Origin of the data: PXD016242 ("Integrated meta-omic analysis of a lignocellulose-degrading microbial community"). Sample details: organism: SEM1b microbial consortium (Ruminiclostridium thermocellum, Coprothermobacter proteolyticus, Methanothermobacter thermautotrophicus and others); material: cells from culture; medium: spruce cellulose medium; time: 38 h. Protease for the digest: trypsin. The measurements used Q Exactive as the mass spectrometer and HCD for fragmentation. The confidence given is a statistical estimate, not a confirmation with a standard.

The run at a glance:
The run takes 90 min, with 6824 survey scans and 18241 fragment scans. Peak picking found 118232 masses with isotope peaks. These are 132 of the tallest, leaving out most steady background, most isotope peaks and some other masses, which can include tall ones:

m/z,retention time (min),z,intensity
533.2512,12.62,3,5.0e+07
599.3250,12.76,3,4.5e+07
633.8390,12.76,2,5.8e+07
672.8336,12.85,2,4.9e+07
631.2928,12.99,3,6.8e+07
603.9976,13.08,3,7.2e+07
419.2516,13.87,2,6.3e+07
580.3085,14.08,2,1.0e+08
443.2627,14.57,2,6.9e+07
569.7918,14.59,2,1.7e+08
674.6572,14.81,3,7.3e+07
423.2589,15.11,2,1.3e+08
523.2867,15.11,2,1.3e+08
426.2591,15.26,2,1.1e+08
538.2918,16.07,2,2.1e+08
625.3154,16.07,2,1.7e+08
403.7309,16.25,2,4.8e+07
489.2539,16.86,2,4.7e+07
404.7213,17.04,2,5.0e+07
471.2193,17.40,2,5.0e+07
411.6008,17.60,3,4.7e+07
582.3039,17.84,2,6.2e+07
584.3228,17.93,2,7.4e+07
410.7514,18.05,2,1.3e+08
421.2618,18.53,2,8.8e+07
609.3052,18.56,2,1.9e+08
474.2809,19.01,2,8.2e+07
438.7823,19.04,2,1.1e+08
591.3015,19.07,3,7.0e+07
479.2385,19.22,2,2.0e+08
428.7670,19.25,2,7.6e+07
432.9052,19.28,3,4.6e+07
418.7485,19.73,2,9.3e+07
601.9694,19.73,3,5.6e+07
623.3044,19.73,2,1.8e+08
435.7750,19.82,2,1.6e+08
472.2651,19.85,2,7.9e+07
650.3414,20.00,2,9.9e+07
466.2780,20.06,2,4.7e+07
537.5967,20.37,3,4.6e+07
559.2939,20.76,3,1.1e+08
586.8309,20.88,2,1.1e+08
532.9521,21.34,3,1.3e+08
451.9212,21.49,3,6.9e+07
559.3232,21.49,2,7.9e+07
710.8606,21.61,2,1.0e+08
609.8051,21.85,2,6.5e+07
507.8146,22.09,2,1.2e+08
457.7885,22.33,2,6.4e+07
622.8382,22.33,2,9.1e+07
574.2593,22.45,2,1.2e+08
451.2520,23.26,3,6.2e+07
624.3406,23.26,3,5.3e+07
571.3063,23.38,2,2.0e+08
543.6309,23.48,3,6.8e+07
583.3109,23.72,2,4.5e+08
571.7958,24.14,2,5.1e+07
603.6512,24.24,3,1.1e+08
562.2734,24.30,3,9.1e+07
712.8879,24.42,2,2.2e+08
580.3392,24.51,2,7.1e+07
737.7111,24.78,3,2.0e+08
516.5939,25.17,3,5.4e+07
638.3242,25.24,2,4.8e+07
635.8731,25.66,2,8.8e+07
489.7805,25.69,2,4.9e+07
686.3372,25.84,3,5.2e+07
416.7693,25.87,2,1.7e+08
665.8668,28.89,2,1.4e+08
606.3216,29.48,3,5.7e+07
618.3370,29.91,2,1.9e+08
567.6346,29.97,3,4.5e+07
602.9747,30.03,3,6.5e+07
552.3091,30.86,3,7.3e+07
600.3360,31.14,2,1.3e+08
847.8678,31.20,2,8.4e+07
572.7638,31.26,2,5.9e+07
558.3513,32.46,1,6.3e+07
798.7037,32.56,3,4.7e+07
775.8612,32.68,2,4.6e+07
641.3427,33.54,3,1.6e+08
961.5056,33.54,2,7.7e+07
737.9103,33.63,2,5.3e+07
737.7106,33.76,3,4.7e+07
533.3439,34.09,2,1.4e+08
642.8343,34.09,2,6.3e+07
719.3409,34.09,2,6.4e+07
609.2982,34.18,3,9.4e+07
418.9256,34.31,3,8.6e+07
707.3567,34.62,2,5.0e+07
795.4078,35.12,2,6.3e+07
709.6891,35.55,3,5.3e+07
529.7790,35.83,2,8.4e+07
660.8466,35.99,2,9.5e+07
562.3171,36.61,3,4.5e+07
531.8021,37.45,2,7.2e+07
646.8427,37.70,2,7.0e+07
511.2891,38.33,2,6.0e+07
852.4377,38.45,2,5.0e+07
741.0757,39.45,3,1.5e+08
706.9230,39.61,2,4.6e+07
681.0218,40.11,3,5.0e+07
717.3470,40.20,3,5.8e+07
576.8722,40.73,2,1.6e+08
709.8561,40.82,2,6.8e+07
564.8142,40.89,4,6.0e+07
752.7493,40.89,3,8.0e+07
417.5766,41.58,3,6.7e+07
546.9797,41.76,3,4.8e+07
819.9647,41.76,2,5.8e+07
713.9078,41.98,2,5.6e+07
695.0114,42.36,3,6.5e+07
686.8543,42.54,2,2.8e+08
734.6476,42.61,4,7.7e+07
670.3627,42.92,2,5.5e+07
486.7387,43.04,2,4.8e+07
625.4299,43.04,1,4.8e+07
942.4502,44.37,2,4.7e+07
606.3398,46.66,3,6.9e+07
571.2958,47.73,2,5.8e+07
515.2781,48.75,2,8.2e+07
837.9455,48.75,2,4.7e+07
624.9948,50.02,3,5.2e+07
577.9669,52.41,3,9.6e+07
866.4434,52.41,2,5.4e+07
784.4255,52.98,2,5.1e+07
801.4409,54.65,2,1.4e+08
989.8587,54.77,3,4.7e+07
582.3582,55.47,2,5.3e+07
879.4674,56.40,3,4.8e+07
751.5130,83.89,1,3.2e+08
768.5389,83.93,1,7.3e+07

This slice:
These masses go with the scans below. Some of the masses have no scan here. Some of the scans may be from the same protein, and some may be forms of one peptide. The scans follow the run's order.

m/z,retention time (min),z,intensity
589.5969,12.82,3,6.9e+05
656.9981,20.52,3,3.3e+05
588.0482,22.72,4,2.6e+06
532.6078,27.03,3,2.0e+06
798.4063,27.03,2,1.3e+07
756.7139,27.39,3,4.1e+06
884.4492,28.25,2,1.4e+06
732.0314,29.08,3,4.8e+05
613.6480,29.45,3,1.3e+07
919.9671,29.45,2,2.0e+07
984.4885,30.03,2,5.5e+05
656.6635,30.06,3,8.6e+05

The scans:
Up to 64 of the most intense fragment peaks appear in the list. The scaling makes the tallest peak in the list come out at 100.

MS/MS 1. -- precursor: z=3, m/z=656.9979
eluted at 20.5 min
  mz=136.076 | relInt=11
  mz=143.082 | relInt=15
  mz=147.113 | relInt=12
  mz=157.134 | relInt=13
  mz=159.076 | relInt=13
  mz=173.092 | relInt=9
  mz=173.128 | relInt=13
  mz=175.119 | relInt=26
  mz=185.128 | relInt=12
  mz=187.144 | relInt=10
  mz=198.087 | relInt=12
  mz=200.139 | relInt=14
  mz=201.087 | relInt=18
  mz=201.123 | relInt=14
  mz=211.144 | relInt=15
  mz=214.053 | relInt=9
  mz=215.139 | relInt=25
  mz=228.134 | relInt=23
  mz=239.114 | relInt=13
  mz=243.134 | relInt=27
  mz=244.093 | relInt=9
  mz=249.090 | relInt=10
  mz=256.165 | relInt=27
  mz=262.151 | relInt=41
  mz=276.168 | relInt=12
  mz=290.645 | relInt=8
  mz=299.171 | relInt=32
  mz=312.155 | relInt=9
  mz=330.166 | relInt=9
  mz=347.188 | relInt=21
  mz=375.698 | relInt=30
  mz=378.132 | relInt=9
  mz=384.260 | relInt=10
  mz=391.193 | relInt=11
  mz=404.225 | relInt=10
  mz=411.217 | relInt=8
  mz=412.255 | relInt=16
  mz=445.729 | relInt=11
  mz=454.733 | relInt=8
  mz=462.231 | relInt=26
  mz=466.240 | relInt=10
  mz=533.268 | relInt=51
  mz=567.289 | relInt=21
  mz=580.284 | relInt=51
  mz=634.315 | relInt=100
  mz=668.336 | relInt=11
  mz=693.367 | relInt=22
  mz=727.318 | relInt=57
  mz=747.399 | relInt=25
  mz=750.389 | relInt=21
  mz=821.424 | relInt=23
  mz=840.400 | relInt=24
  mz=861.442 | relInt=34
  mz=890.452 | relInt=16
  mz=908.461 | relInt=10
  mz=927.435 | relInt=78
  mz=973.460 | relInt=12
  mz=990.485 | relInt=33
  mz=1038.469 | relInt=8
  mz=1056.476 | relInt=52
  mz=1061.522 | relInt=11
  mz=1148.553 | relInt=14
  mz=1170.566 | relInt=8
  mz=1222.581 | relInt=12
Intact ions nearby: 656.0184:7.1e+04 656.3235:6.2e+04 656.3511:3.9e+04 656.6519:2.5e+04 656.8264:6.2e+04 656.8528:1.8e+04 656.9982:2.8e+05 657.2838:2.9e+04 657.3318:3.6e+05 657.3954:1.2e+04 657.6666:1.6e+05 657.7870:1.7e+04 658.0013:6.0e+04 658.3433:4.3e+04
Peak labels: y1 (175.119), y2 (262.151), y3 (391.193), y4 (462.231), y5 (533.268), y6 (634.315), y7 (747.399), y8 (861.442), y9 (990.485), y10 (1061.522), y11 (1148.553), b2 (239.114), b4 (466.240), b5 (580.284), b5++ (290.645), b6 (693.367), b6++ (347.188), b7 (750.389), b7++ (375.698), b8 (821.424), b8++ (411.217), b9 (908.461), b9++ (454.733), b12 (1222.581), b13++ (668.336), y9-NH3 (973.460), b9-H2O (890.452), b9-H2O++ (445.729), int(AA) (143.082), int(AS) (159.076), int(TA) (173.092), int(TI-CO) (187.144), int(IN-CO) (200.139), int(AE) (201.087), int(TI) (215.139), int(IN) (228.134), int(EN) (244.093)
Possible sequences:
* HTINNLGASAENLTAAESR - 99%
From: Flagellin (fla, L7VMT1, Thermoclostridium stercorarium)

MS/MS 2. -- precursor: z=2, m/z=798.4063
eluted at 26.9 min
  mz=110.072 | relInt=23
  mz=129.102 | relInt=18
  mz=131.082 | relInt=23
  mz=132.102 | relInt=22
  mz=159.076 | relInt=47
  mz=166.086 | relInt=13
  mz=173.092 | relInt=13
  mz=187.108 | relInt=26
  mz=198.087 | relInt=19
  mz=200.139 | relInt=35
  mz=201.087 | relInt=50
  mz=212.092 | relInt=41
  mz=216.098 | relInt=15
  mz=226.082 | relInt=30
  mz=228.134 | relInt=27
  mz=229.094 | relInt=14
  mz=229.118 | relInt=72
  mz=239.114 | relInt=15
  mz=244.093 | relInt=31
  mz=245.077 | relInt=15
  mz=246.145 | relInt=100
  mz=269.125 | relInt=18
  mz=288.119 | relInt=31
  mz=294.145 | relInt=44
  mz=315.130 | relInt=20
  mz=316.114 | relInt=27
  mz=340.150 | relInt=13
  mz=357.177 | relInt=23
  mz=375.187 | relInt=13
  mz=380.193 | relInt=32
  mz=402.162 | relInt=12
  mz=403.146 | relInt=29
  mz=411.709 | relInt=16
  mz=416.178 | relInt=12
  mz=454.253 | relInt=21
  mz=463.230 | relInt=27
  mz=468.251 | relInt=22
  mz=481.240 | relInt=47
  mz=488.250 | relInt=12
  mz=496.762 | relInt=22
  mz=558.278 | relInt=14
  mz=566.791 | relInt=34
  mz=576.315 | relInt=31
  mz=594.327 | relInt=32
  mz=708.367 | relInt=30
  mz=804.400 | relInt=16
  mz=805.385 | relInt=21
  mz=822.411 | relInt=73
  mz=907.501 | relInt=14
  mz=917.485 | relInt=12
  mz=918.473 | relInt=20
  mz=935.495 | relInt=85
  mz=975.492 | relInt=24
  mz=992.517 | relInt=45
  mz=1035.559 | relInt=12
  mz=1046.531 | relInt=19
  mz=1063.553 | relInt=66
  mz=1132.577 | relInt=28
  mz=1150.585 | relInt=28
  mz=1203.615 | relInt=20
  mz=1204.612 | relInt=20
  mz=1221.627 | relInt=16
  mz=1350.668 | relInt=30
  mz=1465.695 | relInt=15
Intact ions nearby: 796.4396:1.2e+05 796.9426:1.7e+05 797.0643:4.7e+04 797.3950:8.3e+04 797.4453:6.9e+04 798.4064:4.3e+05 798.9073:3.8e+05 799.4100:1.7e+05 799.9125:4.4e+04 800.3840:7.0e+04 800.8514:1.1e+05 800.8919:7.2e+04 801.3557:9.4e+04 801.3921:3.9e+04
Peak labels: y1 (132.102), y2 (246.145), y3 (375.187), b3 (380.193), b4 (481.240), b5 (594.327), b6 (708.367), b7 (822.411), b7++ (411.709), b8 (935.495), b8++ (468.251), b9 (992.517), b9++ (496.762), b10 (1063.553), b11 (1150.585), b12 (1221.627), b13 (1350.668), y2-H2O (228.134), y2-NH3 (229.118), y3-H2O (357.177), y14-NH3 (1465.695), b4-H2O (463.230), b5-H2O (576.315), b7-H2O (804.400), b7-NH3 (805.385), b8-H2O (917.485), b8-NH3 (918.473), b9-NH3 (975.492), b9-NH3++ (488.250), b10-NH3 (1046.531), b11-H2O (1132.577), b11-H2O++ (566.791), b12-H2O (1203.615), a8 (907.501), a10 (1035.559), int(AS-CO) (131.082), int(AS) (159.076), int(AE-CO) (173.092), int(GAS-H2O) (198.087), int(AE) (201.087), int(GAS) (216.098), int(EN-H2O) (226.082), int(NN) (229.094), int(HT) (239.114), int(EN) (244.093), int(SAE) (288.119), int(AEN) (315.130), int(SAEN) (402.162), imm. H (110.072), b12-H2O isotope (1204.612)
Possible sequences:
* LEHTINNLGASAENL - 99%
From: Flagellin (fla, L7VMT1, Thermoclostridium stercorarium)

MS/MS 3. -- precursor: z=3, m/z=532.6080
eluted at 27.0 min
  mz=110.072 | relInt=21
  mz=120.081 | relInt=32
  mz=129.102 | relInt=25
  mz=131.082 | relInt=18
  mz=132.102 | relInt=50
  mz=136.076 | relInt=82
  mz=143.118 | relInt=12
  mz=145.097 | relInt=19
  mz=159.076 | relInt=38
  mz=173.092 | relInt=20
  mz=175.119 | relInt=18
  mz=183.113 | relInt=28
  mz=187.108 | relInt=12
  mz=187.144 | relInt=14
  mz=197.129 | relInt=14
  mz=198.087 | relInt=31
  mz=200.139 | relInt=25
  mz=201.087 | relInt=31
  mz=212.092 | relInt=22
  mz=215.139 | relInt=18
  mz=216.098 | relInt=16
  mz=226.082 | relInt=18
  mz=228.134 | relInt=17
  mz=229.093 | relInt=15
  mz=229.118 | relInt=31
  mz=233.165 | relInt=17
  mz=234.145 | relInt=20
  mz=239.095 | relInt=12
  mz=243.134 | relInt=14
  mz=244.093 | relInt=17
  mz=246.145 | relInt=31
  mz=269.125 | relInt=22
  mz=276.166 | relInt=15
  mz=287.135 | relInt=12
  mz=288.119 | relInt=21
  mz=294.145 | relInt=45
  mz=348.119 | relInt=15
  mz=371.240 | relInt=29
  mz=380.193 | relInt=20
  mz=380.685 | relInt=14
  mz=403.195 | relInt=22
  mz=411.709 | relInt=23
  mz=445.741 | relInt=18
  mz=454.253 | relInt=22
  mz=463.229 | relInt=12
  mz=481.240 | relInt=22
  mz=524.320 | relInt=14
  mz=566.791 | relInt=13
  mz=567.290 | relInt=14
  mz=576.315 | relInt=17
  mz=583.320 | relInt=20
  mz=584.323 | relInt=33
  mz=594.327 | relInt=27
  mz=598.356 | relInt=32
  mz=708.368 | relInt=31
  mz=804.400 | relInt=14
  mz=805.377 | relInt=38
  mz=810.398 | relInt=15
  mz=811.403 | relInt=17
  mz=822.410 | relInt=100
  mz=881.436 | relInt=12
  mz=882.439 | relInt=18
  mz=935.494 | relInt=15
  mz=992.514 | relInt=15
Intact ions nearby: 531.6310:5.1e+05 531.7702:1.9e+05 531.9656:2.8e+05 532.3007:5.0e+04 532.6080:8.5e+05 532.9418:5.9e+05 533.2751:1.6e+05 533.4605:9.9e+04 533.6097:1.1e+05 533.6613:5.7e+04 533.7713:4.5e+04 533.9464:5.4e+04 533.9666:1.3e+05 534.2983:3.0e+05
Same neutral mass as scan 2, in a different charge state and at about the same time. Shared peaks include that scan's b5, b6, b7, b7++, b8, b9, y1 and y2.
Peak labels: y1 (132.102), y2 (246.145), b2 (243.134), b3 (380.193), b4 (481.240), b5 (594.327), b6 (708.368), b7 (822.410), b7++ (411.709), b8 (935.494), b9 (992.514), y2-H2O (228.134), y2-NH3 (229.118), b4-H2O (463.229), b5-H2O (576.315), b7-H2O (804.400), b7-NH3 (805.377), b7-NH3++ (403.195), b11-H2O++ (566.791), a2 (215.139), int(GAS-H2O) (198.087), int(GAS) (216.098), int(GASA) (287.135), int(SAE) (288.119), imm. H (110.072), b11-H2O++ isotope (567.290)
Possible sequences:
* LEHTINNLGASAENL - 99%
From: Flagellin (fla, L7VMT1, Thermoclostridium stercorarium)

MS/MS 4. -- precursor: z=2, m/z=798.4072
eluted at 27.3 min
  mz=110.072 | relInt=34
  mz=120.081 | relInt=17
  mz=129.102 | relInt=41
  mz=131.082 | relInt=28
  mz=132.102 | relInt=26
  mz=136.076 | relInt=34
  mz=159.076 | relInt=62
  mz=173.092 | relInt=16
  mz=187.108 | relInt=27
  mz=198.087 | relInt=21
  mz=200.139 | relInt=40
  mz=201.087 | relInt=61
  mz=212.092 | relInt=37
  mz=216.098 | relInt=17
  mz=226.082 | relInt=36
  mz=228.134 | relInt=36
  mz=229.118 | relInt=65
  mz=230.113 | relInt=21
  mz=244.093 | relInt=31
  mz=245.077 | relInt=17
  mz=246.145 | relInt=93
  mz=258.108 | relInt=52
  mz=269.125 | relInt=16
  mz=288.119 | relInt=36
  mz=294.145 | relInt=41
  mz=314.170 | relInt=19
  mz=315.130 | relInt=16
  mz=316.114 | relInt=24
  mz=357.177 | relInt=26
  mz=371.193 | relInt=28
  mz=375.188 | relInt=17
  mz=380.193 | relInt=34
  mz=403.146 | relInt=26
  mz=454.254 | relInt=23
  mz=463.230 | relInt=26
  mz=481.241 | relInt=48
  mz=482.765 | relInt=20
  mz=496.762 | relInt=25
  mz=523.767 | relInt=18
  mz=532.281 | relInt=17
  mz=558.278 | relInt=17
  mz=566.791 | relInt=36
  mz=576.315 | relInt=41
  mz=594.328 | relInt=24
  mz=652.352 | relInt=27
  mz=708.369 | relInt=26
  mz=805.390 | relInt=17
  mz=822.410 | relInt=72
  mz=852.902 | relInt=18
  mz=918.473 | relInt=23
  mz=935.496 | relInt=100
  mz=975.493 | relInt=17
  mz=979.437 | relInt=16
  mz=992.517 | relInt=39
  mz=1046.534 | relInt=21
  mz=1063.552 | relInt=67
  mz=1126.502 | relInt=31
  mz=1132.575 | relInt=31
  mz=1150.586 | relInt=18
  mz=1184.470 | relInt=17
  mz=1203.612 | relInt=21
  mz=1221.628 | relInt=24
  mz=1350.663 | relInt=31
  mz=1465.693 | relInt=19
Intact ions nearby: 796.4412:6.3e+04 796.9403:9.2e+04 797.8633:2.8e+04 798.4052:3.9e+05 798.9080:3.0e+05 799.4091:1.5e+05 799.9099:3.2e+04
Same precursor as scan 2 and at about the same time. Recurring here: that scan's b9++, b10, b11, b12, b13, y1, y2 and y3.
Peak labels: y1 (132.102), y2 (246.145), y3 (375.188), b3 (380.193), b4 (481.241), b5 (594.328), b6 (708.369), b7 (822.410), b8 (935.496), b9 (992.517), b9++ (496.762), b10 (1063.552), b10++ (532.281), b11 (1150.586), b12 (1221.628), b13 (1350.663), y2-H2O (228.134), y2-NH3 (229.118), y3-H2O (357.177), y14-NH3 (1465.693), b4-H2O (463.230), b5-H2O (576.315), b7-NH3 (805.390), b8-NH3 (918.473), b9-NH3 (975.493), b10-NH3 (1046.534), b10-NH3++ (523.767), b11-H2O (1132.575), b11-H2O++ (566.791), b12-H2O (1203.612), int(AS-CO) (131.082), int(AS) (159.076), int(AE-CO) (173.092), int(GAS-H2O) (198.087), int(AE) (201.087), int(GAS) (216.098), int(EN-H2O) (226.082), int(ASA) (230.113), int(EN) (244.093), int(SAE) (288.119), int(AEN) (315.130), imm. H (110.072)
Possible sequences:
* LEHTINNLGASAENL - 99%
From: Flagellin (fla, L7VMT1, Thermoclostridium stercorarium)

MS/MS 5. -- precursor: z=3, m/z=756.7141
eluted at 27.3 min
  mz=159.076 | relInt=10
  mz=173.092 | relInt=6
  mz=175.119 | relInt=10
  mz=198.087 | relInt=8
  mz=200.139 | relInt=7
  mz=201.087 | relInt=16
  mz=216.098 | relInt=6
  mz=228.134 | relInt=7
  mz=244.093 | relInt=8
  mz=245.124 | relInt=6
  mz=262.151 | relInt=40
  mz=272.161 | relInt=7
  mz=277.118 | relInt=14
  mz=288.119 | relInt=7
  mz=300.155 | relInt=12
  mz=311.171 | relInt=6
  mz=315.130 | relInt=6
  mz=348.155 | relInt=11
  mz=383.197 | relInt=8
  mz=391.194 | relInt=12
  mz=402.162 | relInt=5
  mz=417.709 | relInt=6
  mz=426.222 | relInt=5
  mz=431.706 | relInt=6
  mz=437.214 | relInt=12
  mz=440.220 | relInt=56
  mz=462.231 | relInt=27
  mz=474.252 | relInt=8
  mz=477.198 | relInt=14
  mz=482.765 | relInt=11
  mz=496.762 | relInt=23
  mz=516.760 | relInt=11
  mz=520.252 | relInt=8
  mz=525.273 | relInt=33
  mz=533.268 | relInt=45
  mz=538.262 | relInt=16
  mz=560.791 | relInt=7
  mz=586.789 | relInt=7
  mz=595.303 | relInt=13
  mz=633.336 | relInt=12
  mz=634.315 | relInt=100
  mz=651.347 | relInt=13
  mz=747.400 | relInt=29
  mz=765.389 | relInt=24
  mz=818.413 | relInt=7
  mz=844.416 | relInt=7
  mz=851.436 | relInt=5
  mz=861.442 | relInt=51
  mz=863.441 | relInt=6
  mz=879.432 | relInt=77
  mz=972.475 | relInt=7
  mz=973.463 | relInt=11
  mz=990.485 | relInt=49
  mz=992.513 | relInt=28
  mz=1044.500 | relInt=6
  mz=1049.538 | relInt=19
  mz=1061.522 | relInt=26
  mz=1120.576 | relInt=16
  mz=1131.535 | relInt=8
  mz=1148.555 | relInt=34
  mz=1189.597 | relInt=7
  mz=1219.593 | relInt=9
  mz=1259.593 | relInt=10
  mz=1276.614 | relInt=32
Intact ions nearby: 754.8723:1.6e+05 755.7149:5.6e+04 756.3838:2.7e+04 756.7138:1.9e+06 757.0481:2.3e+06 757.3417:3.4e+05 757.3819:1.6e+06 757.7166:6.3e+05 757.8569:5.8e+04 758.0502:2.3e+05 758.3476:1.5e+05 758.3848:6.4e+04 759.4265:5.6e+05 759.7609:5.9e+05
Compared with scan 1, this peptide measures about 299.15 Da heavier. Recurring here: that scan's y4, y5, y6, y7, y8, y9, y10 and y11. Moved by the same mass, divided by the ion's charge: scan 1's b2 to 538.262 (b4 here), b4 to 765.389 (b6 here), b5 to 879.432 (b7 here), b5++ to 440.220 (b7++ here), b6 to 992.513 (b8 here).
Peak labels: y1 (175.119), y2 (262.151), y3 (391.194), y4 (462.231), y5 (533.268), y6 (634.315), y7 (747.400), y8 (861.442), y9 (990.485), y10 (1061.522), y11 (1148.555), y12 (1219.593), y13 (1276.614), b2 (300.155), b3 (437.214), b4 (538.262), b5 (651.347), b6 (765.389), b6++ (383.197), b7 (879.432), b7++ (440.220), b8 (992.513), b8++ (496.762), b9 (1049.538), b9++ (525.273), b10 (1120.576), b10++ (560.791), y2-NH3 (245.124), y8-NH3 (844.416), y9-H2O (972.475), y9-NH3 (973.463), y10-NH3 (1044.500), y11-NH3 (1131.535), y13-NH3 (1259.593), b4-H2O (520.252), b5-H2O (633.336), b7-NH3++ (431.706), b9-NH3++ (516.760), b11-H2O (1189.597), b11-H2O++ (595.303), a2 (272.161), a7 (851.436), int(AS) (159.076), int(TA) (173.092), int(GAS-H2O) (198.087), int(IN-CO) (200.139), int(AE) (201.087), int(GAS) (216.098), int(IN) (228.134), int(EN) (244.093), int(SAE) (288.119), int(AEN) (315.130), int(SAEN) (402.162)
Possible sequences:
* [Carbamidomethyl]-LEHTINNLGASAENLTAAESR - 65%
* something unlisted - 35%
From: Flagellin (fla, L7VMT1, Thermoclostridium stercorarium), if the peptide is right

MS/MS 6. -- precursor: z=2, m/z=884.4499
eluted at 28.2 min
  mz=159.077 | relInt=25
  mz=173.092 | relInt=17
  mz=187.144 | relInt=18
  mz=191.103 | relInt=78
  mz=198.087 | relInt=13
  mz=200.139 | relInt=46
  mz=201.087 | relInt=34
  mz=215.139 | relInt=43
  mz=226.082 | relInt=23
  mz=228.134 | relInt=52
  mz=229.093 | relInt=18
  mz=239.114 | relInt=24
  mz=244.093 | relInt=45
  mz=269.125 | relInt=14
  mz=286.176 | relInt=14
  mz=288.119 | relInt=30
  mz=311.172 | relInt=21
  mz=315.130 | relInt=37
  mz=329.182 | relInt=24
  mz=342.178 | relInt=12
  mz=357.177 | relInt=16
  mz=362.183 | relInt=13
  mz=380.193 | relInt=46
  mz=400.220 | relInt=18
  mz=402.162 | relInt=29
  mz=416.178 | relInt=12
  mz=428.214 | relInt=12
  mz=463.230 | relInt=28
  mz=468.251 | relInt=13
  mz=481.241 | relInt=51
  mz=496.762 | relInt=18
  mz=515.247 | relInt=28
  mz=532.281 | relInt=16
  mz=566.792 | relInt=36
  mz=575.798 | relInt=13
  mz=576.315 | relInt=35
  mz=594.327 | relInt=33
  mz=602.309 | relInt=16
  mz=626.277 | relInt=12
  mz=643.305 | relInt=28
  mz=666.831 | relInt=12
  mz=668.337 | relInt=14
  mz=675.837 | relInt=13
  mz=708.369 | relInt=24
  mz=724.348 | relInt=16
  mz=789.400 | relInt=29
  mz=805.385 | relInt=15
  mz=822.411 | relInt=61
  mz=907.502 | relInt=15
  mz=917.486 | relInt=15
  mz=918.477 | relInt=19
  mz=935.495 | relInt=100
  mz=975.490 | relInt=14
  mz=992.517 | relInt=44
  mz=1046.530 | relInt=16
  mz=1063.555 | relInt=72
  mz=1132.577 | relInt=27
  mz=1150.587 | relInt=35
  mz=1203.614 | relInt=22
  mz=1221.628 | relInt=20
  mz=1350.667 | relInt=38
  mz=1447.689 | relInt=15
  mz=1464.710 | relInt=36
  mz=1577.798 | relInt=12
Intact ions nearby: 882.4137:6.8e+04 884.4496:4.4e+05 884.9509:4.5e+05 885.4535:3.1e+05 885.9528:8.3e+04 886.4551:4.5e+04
Compared with scan 3, this peptide measures about 172.08 Da heavier. Shared peaks include that scan's b3, b4, b5, b6, b7, b8 and b9.
Peak labels: y2 (191.103), b3 (380.193), b4 (481.241), b5 (594.327), b6 (708.369), b7 (822.411), b8 (935.495), b8++ (468.251), b9 (992.517), b9++ (496.762), b10 (1063.555), b10++ (532.281), b11 (1150.587), b11++ (575.798), b12 (1221.628), b13 (1350.667), b13++ (675.837), b14 (1464.710), b15 (1577.798), b15++ (789.400), y2-H2O (173.092), y3-H2O (286.176), y4-H2O (400.220), b3-H2O (362.183), b4-H2O (463.230), b5-H2O (576.315), b7-NH3 (805.385), b8-H2O (917.486), b8-NH3 (918.477), b9-NH3 (975.490), b10-NH3 (1046.530), b11-H2O (1132.577), b11-H2O++ (566.792), b12-H2O (1203.614), b12-H2O++ (602.309), b13-H2O++ (666.831), b14-NH3 (1447.689), b14-NH3++ (724.348), a2 (215.139), a8 (907.502), int(AS) (159.077), int(IN-CO) (200.139), int(AE) (201.087), int(EN-H2O) (226.082), int(IN) (228.134), int(NN) (229.093), int(HT) (239.114), int(EN) (244.093), int(SAE) (288.119), int(TIN-H2O) (311.172), int(AEN) (315.130), int(TIN) (329.182), int(INN) (342.178), int(ENL) (357.177), int(SAEN) (402.162), int(AENL) (428.214)
Possible sequences:
* LEHTINNLGASAENLTA - 99%
From: Flagellin (fla, L7VMT1, Thermoclostridium stercorarium)

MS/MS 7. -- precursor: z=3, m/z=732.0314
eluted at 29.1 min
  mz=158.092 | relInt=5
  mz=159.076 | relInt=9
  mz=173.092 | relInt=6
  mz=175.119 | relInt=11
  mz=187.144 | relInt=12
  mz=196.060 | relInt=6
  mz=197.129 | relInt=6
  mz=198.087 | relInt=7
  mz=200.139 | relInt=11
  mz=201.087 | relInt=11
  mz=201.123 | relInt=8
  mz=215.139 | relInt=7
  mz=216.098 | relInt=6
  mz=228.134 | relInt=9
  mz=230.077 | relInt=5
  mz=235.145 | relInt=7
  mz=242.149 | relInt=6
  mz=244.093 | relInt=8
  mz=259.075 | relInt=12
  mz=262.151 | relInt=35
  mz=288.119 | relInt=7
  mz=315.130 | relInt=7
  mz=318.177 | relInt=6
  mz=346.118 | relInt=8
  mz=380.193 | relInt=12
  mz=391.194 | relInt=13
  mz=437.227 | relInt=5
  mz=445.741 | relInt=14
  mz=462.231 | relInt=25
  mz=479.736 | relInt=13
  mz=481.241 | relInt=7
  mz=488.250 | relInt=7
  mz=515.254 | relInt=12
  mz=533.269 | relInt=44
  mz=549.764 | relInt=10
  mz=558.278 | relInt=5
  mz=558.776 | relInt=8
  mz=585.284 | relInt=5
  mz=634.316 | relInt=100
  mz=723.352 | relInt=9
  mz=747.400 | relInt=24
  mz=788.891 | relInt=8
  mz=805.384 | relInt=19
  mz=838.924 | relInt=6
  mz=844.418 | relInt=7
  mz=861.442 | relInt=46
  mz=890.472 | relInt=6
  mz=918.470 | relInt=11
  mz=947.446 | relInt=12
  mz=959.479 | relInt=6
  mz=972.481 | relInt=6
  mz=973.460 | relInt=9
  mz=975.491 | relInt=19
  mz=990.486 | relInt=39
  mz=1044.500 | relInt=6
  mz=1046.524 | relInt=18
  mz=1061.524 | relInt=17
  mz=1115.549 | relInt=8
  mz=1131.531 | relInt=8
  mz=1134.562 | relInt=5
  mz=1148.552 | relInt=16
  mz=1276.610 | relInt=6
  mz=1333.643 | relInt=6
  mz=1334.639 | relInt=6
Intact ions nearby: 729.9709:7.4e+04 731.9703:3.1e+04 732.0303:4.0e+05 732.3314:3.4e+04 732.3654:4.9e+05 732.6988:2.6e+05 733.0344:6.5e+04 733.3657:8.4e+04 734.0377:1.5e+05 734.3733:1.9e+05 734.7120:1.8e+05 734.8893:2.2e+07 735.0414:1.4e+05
Peak labels: y1 (175.119), y2 (262.151), y3 (391.194), y4 (462.231), y5 (533.269), y6 (634.316), y7 (747.400), y8 (861.442), y9 (990.486), y10 (1061.524), y11 (1148.552), y13 (1276.610), b3 (380.193), b4 (481.241), b7 (805.384), b8 (918.470), b9 (975.491), b9++ (488.250), b10 (1046.524), b13 (1333.643), y1-NH3 (158.092), y5-H2O (515.254), y8-NH3 (844.418), y9-H2O (972.481), y9-NH3 (973.460), y10-NH3 (1044.500), y11-NH3 (1131.531), b9-NH3++ (479.736), b11-H2O (1115.549), b11-H2O++ (558.278), a2 (215.139), a8 (890.472), int(AS) (159.076), int(TA) (173.092), int(GAS-H2O) (198.087), int(IN-CO) (200.139), int(AE) (201.087), int(GAS) (216.098), int(IN) (228.134), int(LGA) (242.149), int(EN) (244.093), int(SAE) (288.119), int(AEN) (315.130), b13 isotope (1334.639)
Possible sequences:
* LEHTINN[Ammonia-loss]LGASAENLTAAESR - 35%
* LEHTIN[Ammonia-loss]NLGASAENLTAAESR - 35%
* something unlisted - 30%
From: Flagellin (fla, L7VMT1, Thermoclostridium stercorarium), if the peptide is right

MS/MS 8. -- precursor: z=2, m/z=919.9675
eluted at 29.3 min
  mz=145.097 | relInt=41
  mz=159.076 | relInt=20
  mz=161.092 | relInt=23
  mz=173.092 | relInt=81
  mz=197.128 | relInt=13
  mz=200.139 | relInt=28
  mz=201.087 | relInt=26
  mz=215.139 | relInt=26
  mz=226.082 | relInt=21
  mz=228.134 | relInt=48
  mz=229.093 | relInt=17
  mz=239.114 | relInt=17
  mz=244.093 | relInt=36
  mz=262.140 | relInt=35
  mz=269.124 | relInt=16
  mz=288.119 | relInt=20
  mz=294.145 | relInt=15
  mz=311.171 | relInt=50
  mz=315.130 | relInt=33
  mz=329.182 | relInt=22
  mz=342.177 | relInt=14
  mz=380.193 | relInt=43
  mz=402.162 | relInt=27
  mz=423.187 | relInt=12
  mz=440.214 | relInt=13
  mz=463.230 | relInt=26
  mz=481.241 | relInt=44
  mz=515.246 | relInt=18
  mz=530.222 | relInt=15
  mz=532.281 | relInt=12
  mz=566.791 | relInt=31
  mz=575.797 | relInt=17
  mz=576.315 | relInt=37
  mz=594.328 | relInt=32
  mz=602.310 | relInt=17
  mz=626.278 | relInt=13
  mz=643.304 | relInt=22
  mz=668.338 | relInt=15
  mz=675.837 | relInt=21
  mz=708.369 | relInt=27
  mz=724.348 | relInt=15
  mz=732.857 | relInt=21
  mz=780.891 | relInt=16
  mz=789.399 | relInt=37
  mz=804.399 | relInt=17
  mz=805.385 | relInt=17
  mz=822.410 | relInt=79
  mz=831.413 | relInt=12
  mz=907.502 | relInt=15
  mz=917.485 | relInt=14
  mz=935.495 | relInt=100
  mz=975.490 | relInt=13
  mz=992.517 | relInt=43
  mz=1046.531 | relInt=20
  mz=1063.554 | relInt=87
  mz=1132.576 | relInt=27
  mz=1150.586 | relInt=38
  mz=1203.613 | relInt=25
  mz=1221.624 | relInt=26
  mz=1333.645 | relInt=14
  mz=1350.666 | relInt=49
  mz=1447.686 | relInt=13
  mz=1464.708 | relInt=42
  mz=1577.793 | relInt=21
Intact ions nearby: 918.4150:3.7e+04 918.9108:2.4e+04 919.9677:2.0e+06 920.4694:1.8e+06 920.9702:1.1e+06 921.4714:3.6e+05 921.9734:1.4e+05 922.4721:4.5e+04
Against scan 6, the neutral mass is about 71.04 Da heavier. Shared peaks include that scan's b11, b11++, b12, b13, b13++, b14, b15 and b15++. Moved by the same mass: that scan's y2 to 262.140 (y3 here).
Peak labels: y2 (161.092), y3 (262.140), b3 (380.193), b4 (481.241), b5 (594.328), b6 (708.369), b7 (822.410), b8 (935.495), b9 (992.517), b10 (1063.554), b10++ (532.281), b11 (1150.586), b11++ (575.797), b12 (1221.624), b13 (1350.666), b13++ (675.837), b14 (1464.708), b14++ (732.857), b15 (1577.793), b15++ (789.399), b4-H2O (463.230), b5-H2O (576.315), b7-H2O (804.399), b7-NH3 (805.385), b8-H2O (917.485), b9-NH3 (975.490), b10-NH3 (1046.531), b11-H2O (1132.576), b11-H2O++ (566.791), b12-H2O (1203.613), b12-H2O++ (602.310), b13-NH3 (1333.645), b14-NH3 (1447.686), b14-NH3++ (724.348), b15-NH3++ (780.891), b16-NH3++ (831.413), a2 (215.139), a8 (907.502), int(TA-CO) (145.097), int(AS) (159.076), int(TA) (173.092), int(IN-CO) (200.139), int(AE) (201.087), int(EN-H2O) (226.082), int(IN) (228.134), int(NN) (229.093), int(HT) (239.114), int(EN) (244.093), int(SAE) (288.119), int(TIN-H2O) (311.171), int(AEN) (315.130), int(TIN) (329.182), int(INN) (342.177), int(SAEN) (402.162)
Possible sequences:
* LEHTINNLGASAENLTAA - 98%
From: Flagellin (fla, L7VMT1, Thermoclostridium stercorarium)

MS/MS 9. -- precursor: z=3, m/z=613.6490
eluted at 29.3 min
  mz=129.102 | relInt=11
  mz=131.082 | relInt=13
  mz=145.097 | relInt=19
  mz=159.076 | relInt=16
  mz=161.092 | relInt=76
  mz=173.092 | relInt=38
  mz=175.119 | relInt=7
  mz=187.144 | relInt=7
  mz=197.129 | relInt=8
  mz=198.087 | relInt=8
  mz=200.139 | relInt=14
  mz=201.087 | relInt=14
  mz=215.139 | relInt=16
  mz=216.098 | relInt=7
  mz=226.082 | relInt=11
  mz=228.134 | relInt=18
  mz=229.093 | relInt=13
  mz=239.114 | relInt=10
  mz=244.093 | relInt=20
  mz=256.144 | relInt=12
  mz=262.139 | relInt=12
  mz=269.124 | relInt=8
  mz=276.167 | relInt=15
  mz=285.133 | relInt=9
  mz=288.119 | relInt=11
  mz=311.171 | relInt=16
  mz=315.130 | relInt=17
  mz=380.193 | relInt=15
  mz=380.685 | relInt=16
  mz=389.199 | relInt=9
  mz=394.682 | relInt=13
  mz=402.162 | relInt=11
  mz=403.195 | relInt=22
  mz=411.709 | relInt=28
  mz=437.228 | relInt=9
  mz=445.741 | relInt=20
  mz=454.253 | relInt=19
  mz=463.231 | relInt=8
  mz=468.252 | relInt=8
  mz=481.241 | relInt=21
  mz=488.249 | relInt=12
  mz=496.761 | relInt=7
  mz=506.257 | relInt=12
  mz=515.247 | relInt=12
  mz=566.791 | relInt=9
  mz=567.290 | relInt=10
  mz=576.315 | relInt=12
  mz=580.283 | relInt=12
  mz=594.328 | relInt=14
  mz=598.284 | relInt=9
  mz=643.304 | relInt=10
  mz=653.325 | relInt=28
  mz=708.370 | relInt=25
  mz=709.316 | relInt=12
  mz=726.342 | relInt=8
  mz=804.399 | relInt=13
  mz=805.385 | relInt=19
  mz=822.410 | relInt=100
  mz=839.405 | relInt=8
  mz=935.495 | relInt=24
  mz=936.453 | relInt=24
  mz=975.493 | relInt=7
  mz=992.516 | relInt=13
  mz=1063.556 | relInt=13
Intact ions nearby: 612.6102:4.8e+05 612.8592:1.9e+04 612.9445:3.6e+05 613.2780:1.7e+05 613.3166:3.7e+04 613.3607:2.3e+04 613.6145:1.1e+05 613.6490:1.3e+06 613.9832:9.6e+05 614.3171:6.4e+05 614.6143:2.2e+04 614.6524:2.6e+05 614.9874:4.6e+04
The same neutral mass as scan 8, at another charge and at about the same time. The peaks in common include that scan's b5, b6, b7, b8, b9, b10, y2 and y3.
Peak labels: y2 (161.092), y3 (262.139), b3 (380.193), b4 (481.241), b5 (594.328), b6 (708.370), b7 (822.410), b7++ (411.709), b8 (935.495), b8++ (468.252), b9 (992.516), b9++ (496.761), b10 (1063.556), b4-H2O (463.231), b5-H2O (576.315), b7-H2O (804.399), b7-NH3 (805.385), b7-NH3++ (403.195), b9-NH3 (975.493), b9-NH3++ (488.249), b11-H2O++ (566.791), a2 (215.139), int(AS-CO) (131.082), int(TA-CO) (145.097), int(AS) (159.076), int(TA) (173.092), int(GAS-H2O) (198.087), int(IN-CO) (200.139), int(AE) (201.087), int(GAS) (216.098), int(EN-H2O) (226.082), int(IN) (228.134), int(NN) (229.093), int(HT) (239.114), int(EN) (244.093), int(SAE) (288.119), int(AEN) (315.130), int(SAEN) (402.162), b11-H2O++ isotope (567.290)
Possible sequences:
* LEHTINNLGASAENLTAA - 99%
From: Flagellin (fla, L7VMT1, Thermoclostridium stercorarium)

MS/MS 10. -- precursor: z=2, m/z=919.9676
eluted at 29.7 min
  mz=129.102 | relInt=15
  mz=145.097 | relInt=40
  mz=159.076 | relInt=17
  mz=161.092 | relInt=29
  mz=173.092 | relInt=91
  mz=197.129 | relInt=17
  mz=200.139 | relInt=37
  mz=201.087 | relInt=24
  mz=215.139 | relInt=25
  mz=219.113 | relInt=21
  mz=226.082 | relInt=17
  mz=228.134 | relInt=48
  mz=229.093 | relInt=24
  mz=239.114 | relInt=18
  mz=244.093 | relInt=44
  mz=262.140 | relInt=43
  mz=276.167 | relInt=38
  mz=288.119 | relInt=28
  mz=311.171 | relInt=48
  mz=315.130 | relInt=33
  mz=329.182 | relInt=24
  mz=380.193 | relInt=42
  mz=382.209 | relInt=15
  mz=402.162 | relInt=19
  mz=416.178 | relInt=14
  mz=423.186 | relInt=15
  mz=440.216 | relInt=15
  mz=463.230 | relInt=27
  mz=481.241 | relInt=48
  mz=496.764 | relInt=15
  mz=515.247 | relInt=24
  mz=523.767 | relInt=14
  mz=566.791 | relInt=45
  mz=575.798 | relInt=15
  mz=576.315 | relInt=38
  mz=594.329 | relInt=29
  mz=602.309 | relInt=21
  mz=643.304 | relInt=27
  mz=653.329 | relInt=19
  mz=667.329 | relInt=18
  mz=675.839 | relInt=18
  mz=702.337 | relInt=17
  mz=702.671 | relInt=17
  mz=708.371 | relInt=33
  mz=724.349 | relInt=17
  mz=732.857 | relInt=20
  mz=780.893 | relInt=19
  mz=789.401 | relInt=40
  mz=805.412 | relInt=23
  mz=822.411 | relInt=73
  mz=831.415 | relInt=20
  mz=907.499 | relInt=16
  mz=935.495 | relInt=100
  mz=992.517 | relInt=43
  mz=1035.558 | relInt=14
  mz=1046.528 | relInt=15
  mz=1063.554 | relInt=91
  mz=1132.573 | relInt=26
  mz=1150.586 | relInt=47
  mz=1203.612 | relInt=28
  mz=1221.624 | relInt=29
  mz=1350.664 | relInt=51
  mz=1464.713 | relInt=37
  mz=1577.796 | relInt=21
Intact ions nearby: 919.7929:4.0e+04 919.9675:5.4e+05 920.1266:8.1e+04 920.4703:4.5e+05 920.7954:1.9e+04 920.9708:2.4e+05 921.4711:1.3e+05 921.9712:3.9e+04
The same precursor as scan 8 and at about the same time. Shared peaks include that scan's b13, b13++, b14, b14++, b15, b15++, y2 and y3.
Peak labels: y2 (161.092), y3 (262.140), b3 (380.193), b4 (481.241), b5 (594.329), b6 (708.371), b7 (822.411), b8 (935.495), b9 (992.517), b9++ (496.764), b10 (1063.554), b11 (1150.586), b11++ (575.798), b12 (1221.624), b13 (1350.664), b13++ (675.839), b14 (1464.713), b14++ (732.857), b15 (1577.796), b15++ (789.401), b4-H2O (463.230), b5-H2O (576.315), b10-NH3 (1046.528), b10-NH3++ (523.767), b11-H2O (1132.573), b11-H2O++ (566.791), b12-H2O (1203.612), b12-H2O++ (602.309), b13-NH3++ (667.329), b14-NH3++ (724.349), b15-NH3++ (780.893), b16-NH3++ (831.415), a2 (215.139), a8 (907.499), a10 (1035.558), int(TA-CO) (145.097), int(AS) (159.076), int(TA) (173.092), int(IN-CO) (200.139), int(AE) (201.087), int(EN-H2O) (226.082), int(IN) (228.134), int(NN) (229.093), int(HT) (239.114), int(EN) (244.093), int(SAE) (288.119), int(TIN-H2O) (311.171), int(AEN) (315.130), int(TIN) (329.182), int(SAEN) (402.162)
Possible sequences:
* LEHTINNLGASAENLTAA - 99%
From: Flagellin (fla, L7VMT1, Thermoclostridium stercorarium)

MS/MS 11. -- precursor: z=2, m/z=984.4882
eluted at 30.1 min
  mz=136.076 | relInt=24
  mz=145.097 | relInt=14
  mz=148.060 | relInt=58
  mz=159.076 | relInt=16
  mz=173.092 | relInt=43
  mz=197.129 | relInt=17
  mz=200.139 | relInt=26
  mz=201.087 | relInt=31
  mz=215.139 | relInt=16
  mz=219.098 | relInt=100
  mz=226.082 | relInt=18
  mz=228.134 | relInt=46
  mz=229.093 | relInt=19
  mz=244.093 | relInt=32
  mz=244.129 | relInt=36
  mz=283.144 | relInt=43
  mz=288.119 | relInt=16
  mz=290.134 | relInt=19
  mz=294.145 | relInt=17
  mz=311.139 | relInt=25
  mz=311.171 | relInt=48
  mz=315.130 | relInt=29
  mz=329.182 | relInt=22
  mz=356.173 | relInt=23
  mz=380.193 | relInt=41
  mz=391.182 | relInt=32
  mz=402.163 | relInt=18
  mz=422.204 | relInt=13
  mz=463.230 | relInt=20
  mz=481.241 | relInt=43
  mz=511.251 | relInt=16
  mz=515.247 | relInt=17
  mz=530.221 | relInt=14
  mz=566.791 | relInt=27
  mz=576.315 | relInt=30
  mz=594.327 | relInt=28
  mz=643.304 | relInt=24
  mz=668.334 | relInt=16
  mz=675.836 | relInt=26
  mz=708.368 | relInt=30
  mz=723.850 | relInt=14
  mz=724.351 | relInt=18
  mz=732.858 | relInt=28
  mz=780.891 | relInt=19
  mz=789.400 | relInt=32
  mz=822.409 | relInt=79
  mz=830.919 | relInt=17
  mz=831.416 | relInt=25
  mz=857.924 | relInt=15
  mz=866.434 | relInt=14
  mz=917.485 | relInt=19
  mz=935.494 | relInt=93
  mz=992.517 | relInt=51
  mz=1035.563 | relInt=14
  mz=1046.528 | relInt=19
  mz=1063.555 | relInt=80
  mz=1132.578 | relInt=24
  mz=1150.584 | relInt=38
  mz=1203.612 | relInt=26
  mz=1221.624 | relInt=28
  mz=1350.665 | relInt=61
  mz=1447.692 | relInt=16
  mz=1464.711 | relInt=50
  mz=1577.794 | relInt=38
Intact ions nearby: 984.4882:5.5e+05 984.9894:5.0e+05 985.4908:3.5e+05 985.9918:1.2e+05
Compared with scan 9, the neutral mass is about 129.04 Da heavier. Shared peaks include that scan's b3, b4, b5, b6, b7, b8, b9 and b10. Moved by the same mass: that scan's y2 to 290.134 (y3 here), y3 to 391.182 (y4 here).
Peak labels: y1 (148.060), y2 (219.098), y3 (290.134), y4 (391.182), b3 (380.193), b4 (481.241), b5 (594.327), b6 (708.368), b7 (822.409), b8 (935.494), b9 (992.517), b10 (1063.555), b11 (1150.584), b12 (1221.624), b13 (1350.665), b13++ (675.836), b14 (1464.711), b14++ (732.858), b15 (1577.794), b15++ (789.400), y2-H2O (201.087), b4-H2O (463.230), b5-H2O (576.315), b8-H2O (917.485), b10-NH3 (1046.528), b11-H2O (1132.578), b11-H2O++ (566.791), b12-H2O (1203.612), b14-NH3 (1447.692), b14-H2O++ (723.850), b14-NH3++ (724.351), b15-NH3++ (780.891), b16-H2O++ (830.919), b16-NH3++ (831.416), b17-H2O++ (866.434), a2 (215.139), a10 (1035.563), int(TA-CO) (145.097), int(AS) (159.076), int(TA) (173.092), int(IN-CO) (200.139), int(EN-H2O) (226.082), int(IN) (228.134), int(NN) (229.093), int(EN) (244.093), int(TAA) (244.129), int(SAE) (288.119), int(TIN-H2O) (311.171), int(AEN) (315.130), int(TIN) (329.182), int(SAEN) (402.163)
Possible sequences:
* LEHTINNLGASAENLTAAE - 99%
From: Flagellin (fla, L7VMT1, Thermoclostridium stercorarium)

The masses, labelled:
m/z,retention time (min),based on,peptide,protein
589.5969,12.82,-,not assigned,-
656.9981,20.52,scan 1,HTINNLGASAENLTAAESR,fla
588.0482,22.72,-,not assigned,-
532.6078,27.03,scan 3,LEHTINNLGASAENL,fla
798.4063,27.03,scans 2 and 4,LEHTINNLGASAENL,fla
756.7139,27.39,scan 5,[Carbamidomethyl]-LEHTINNLGASAENLTAAESR (uncertain),"fla, if the peptide is right"
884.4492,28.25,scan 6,LEHTINNLGASAENLTA,fla
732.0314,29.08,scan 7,LEHTINN[Ammonia-loss]LGASAENLTAAESR (only a guess),"fla, if the peptide is right"
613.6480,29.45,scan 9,LEHTINNLGASAENLTAA,fla
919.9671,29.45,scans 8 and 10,LEHTINNLGASAENLTAA,fla
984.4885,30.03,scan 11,LEHTINNLGASAENLTAAE,fla
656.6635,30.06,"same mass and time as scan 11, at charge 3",LEHTINNLGASAENLTAAE,fla

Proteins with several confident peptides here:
- Scans 1, 2, 3, 4, 6, 8, 9, 10 and 11: 5 peptides of Flagellin (fla, L7VMT1, Thermoclostridium stercorarium). These scans cover residues 352-372 of its 414 residues. Scans 5 and 7 may belong here too.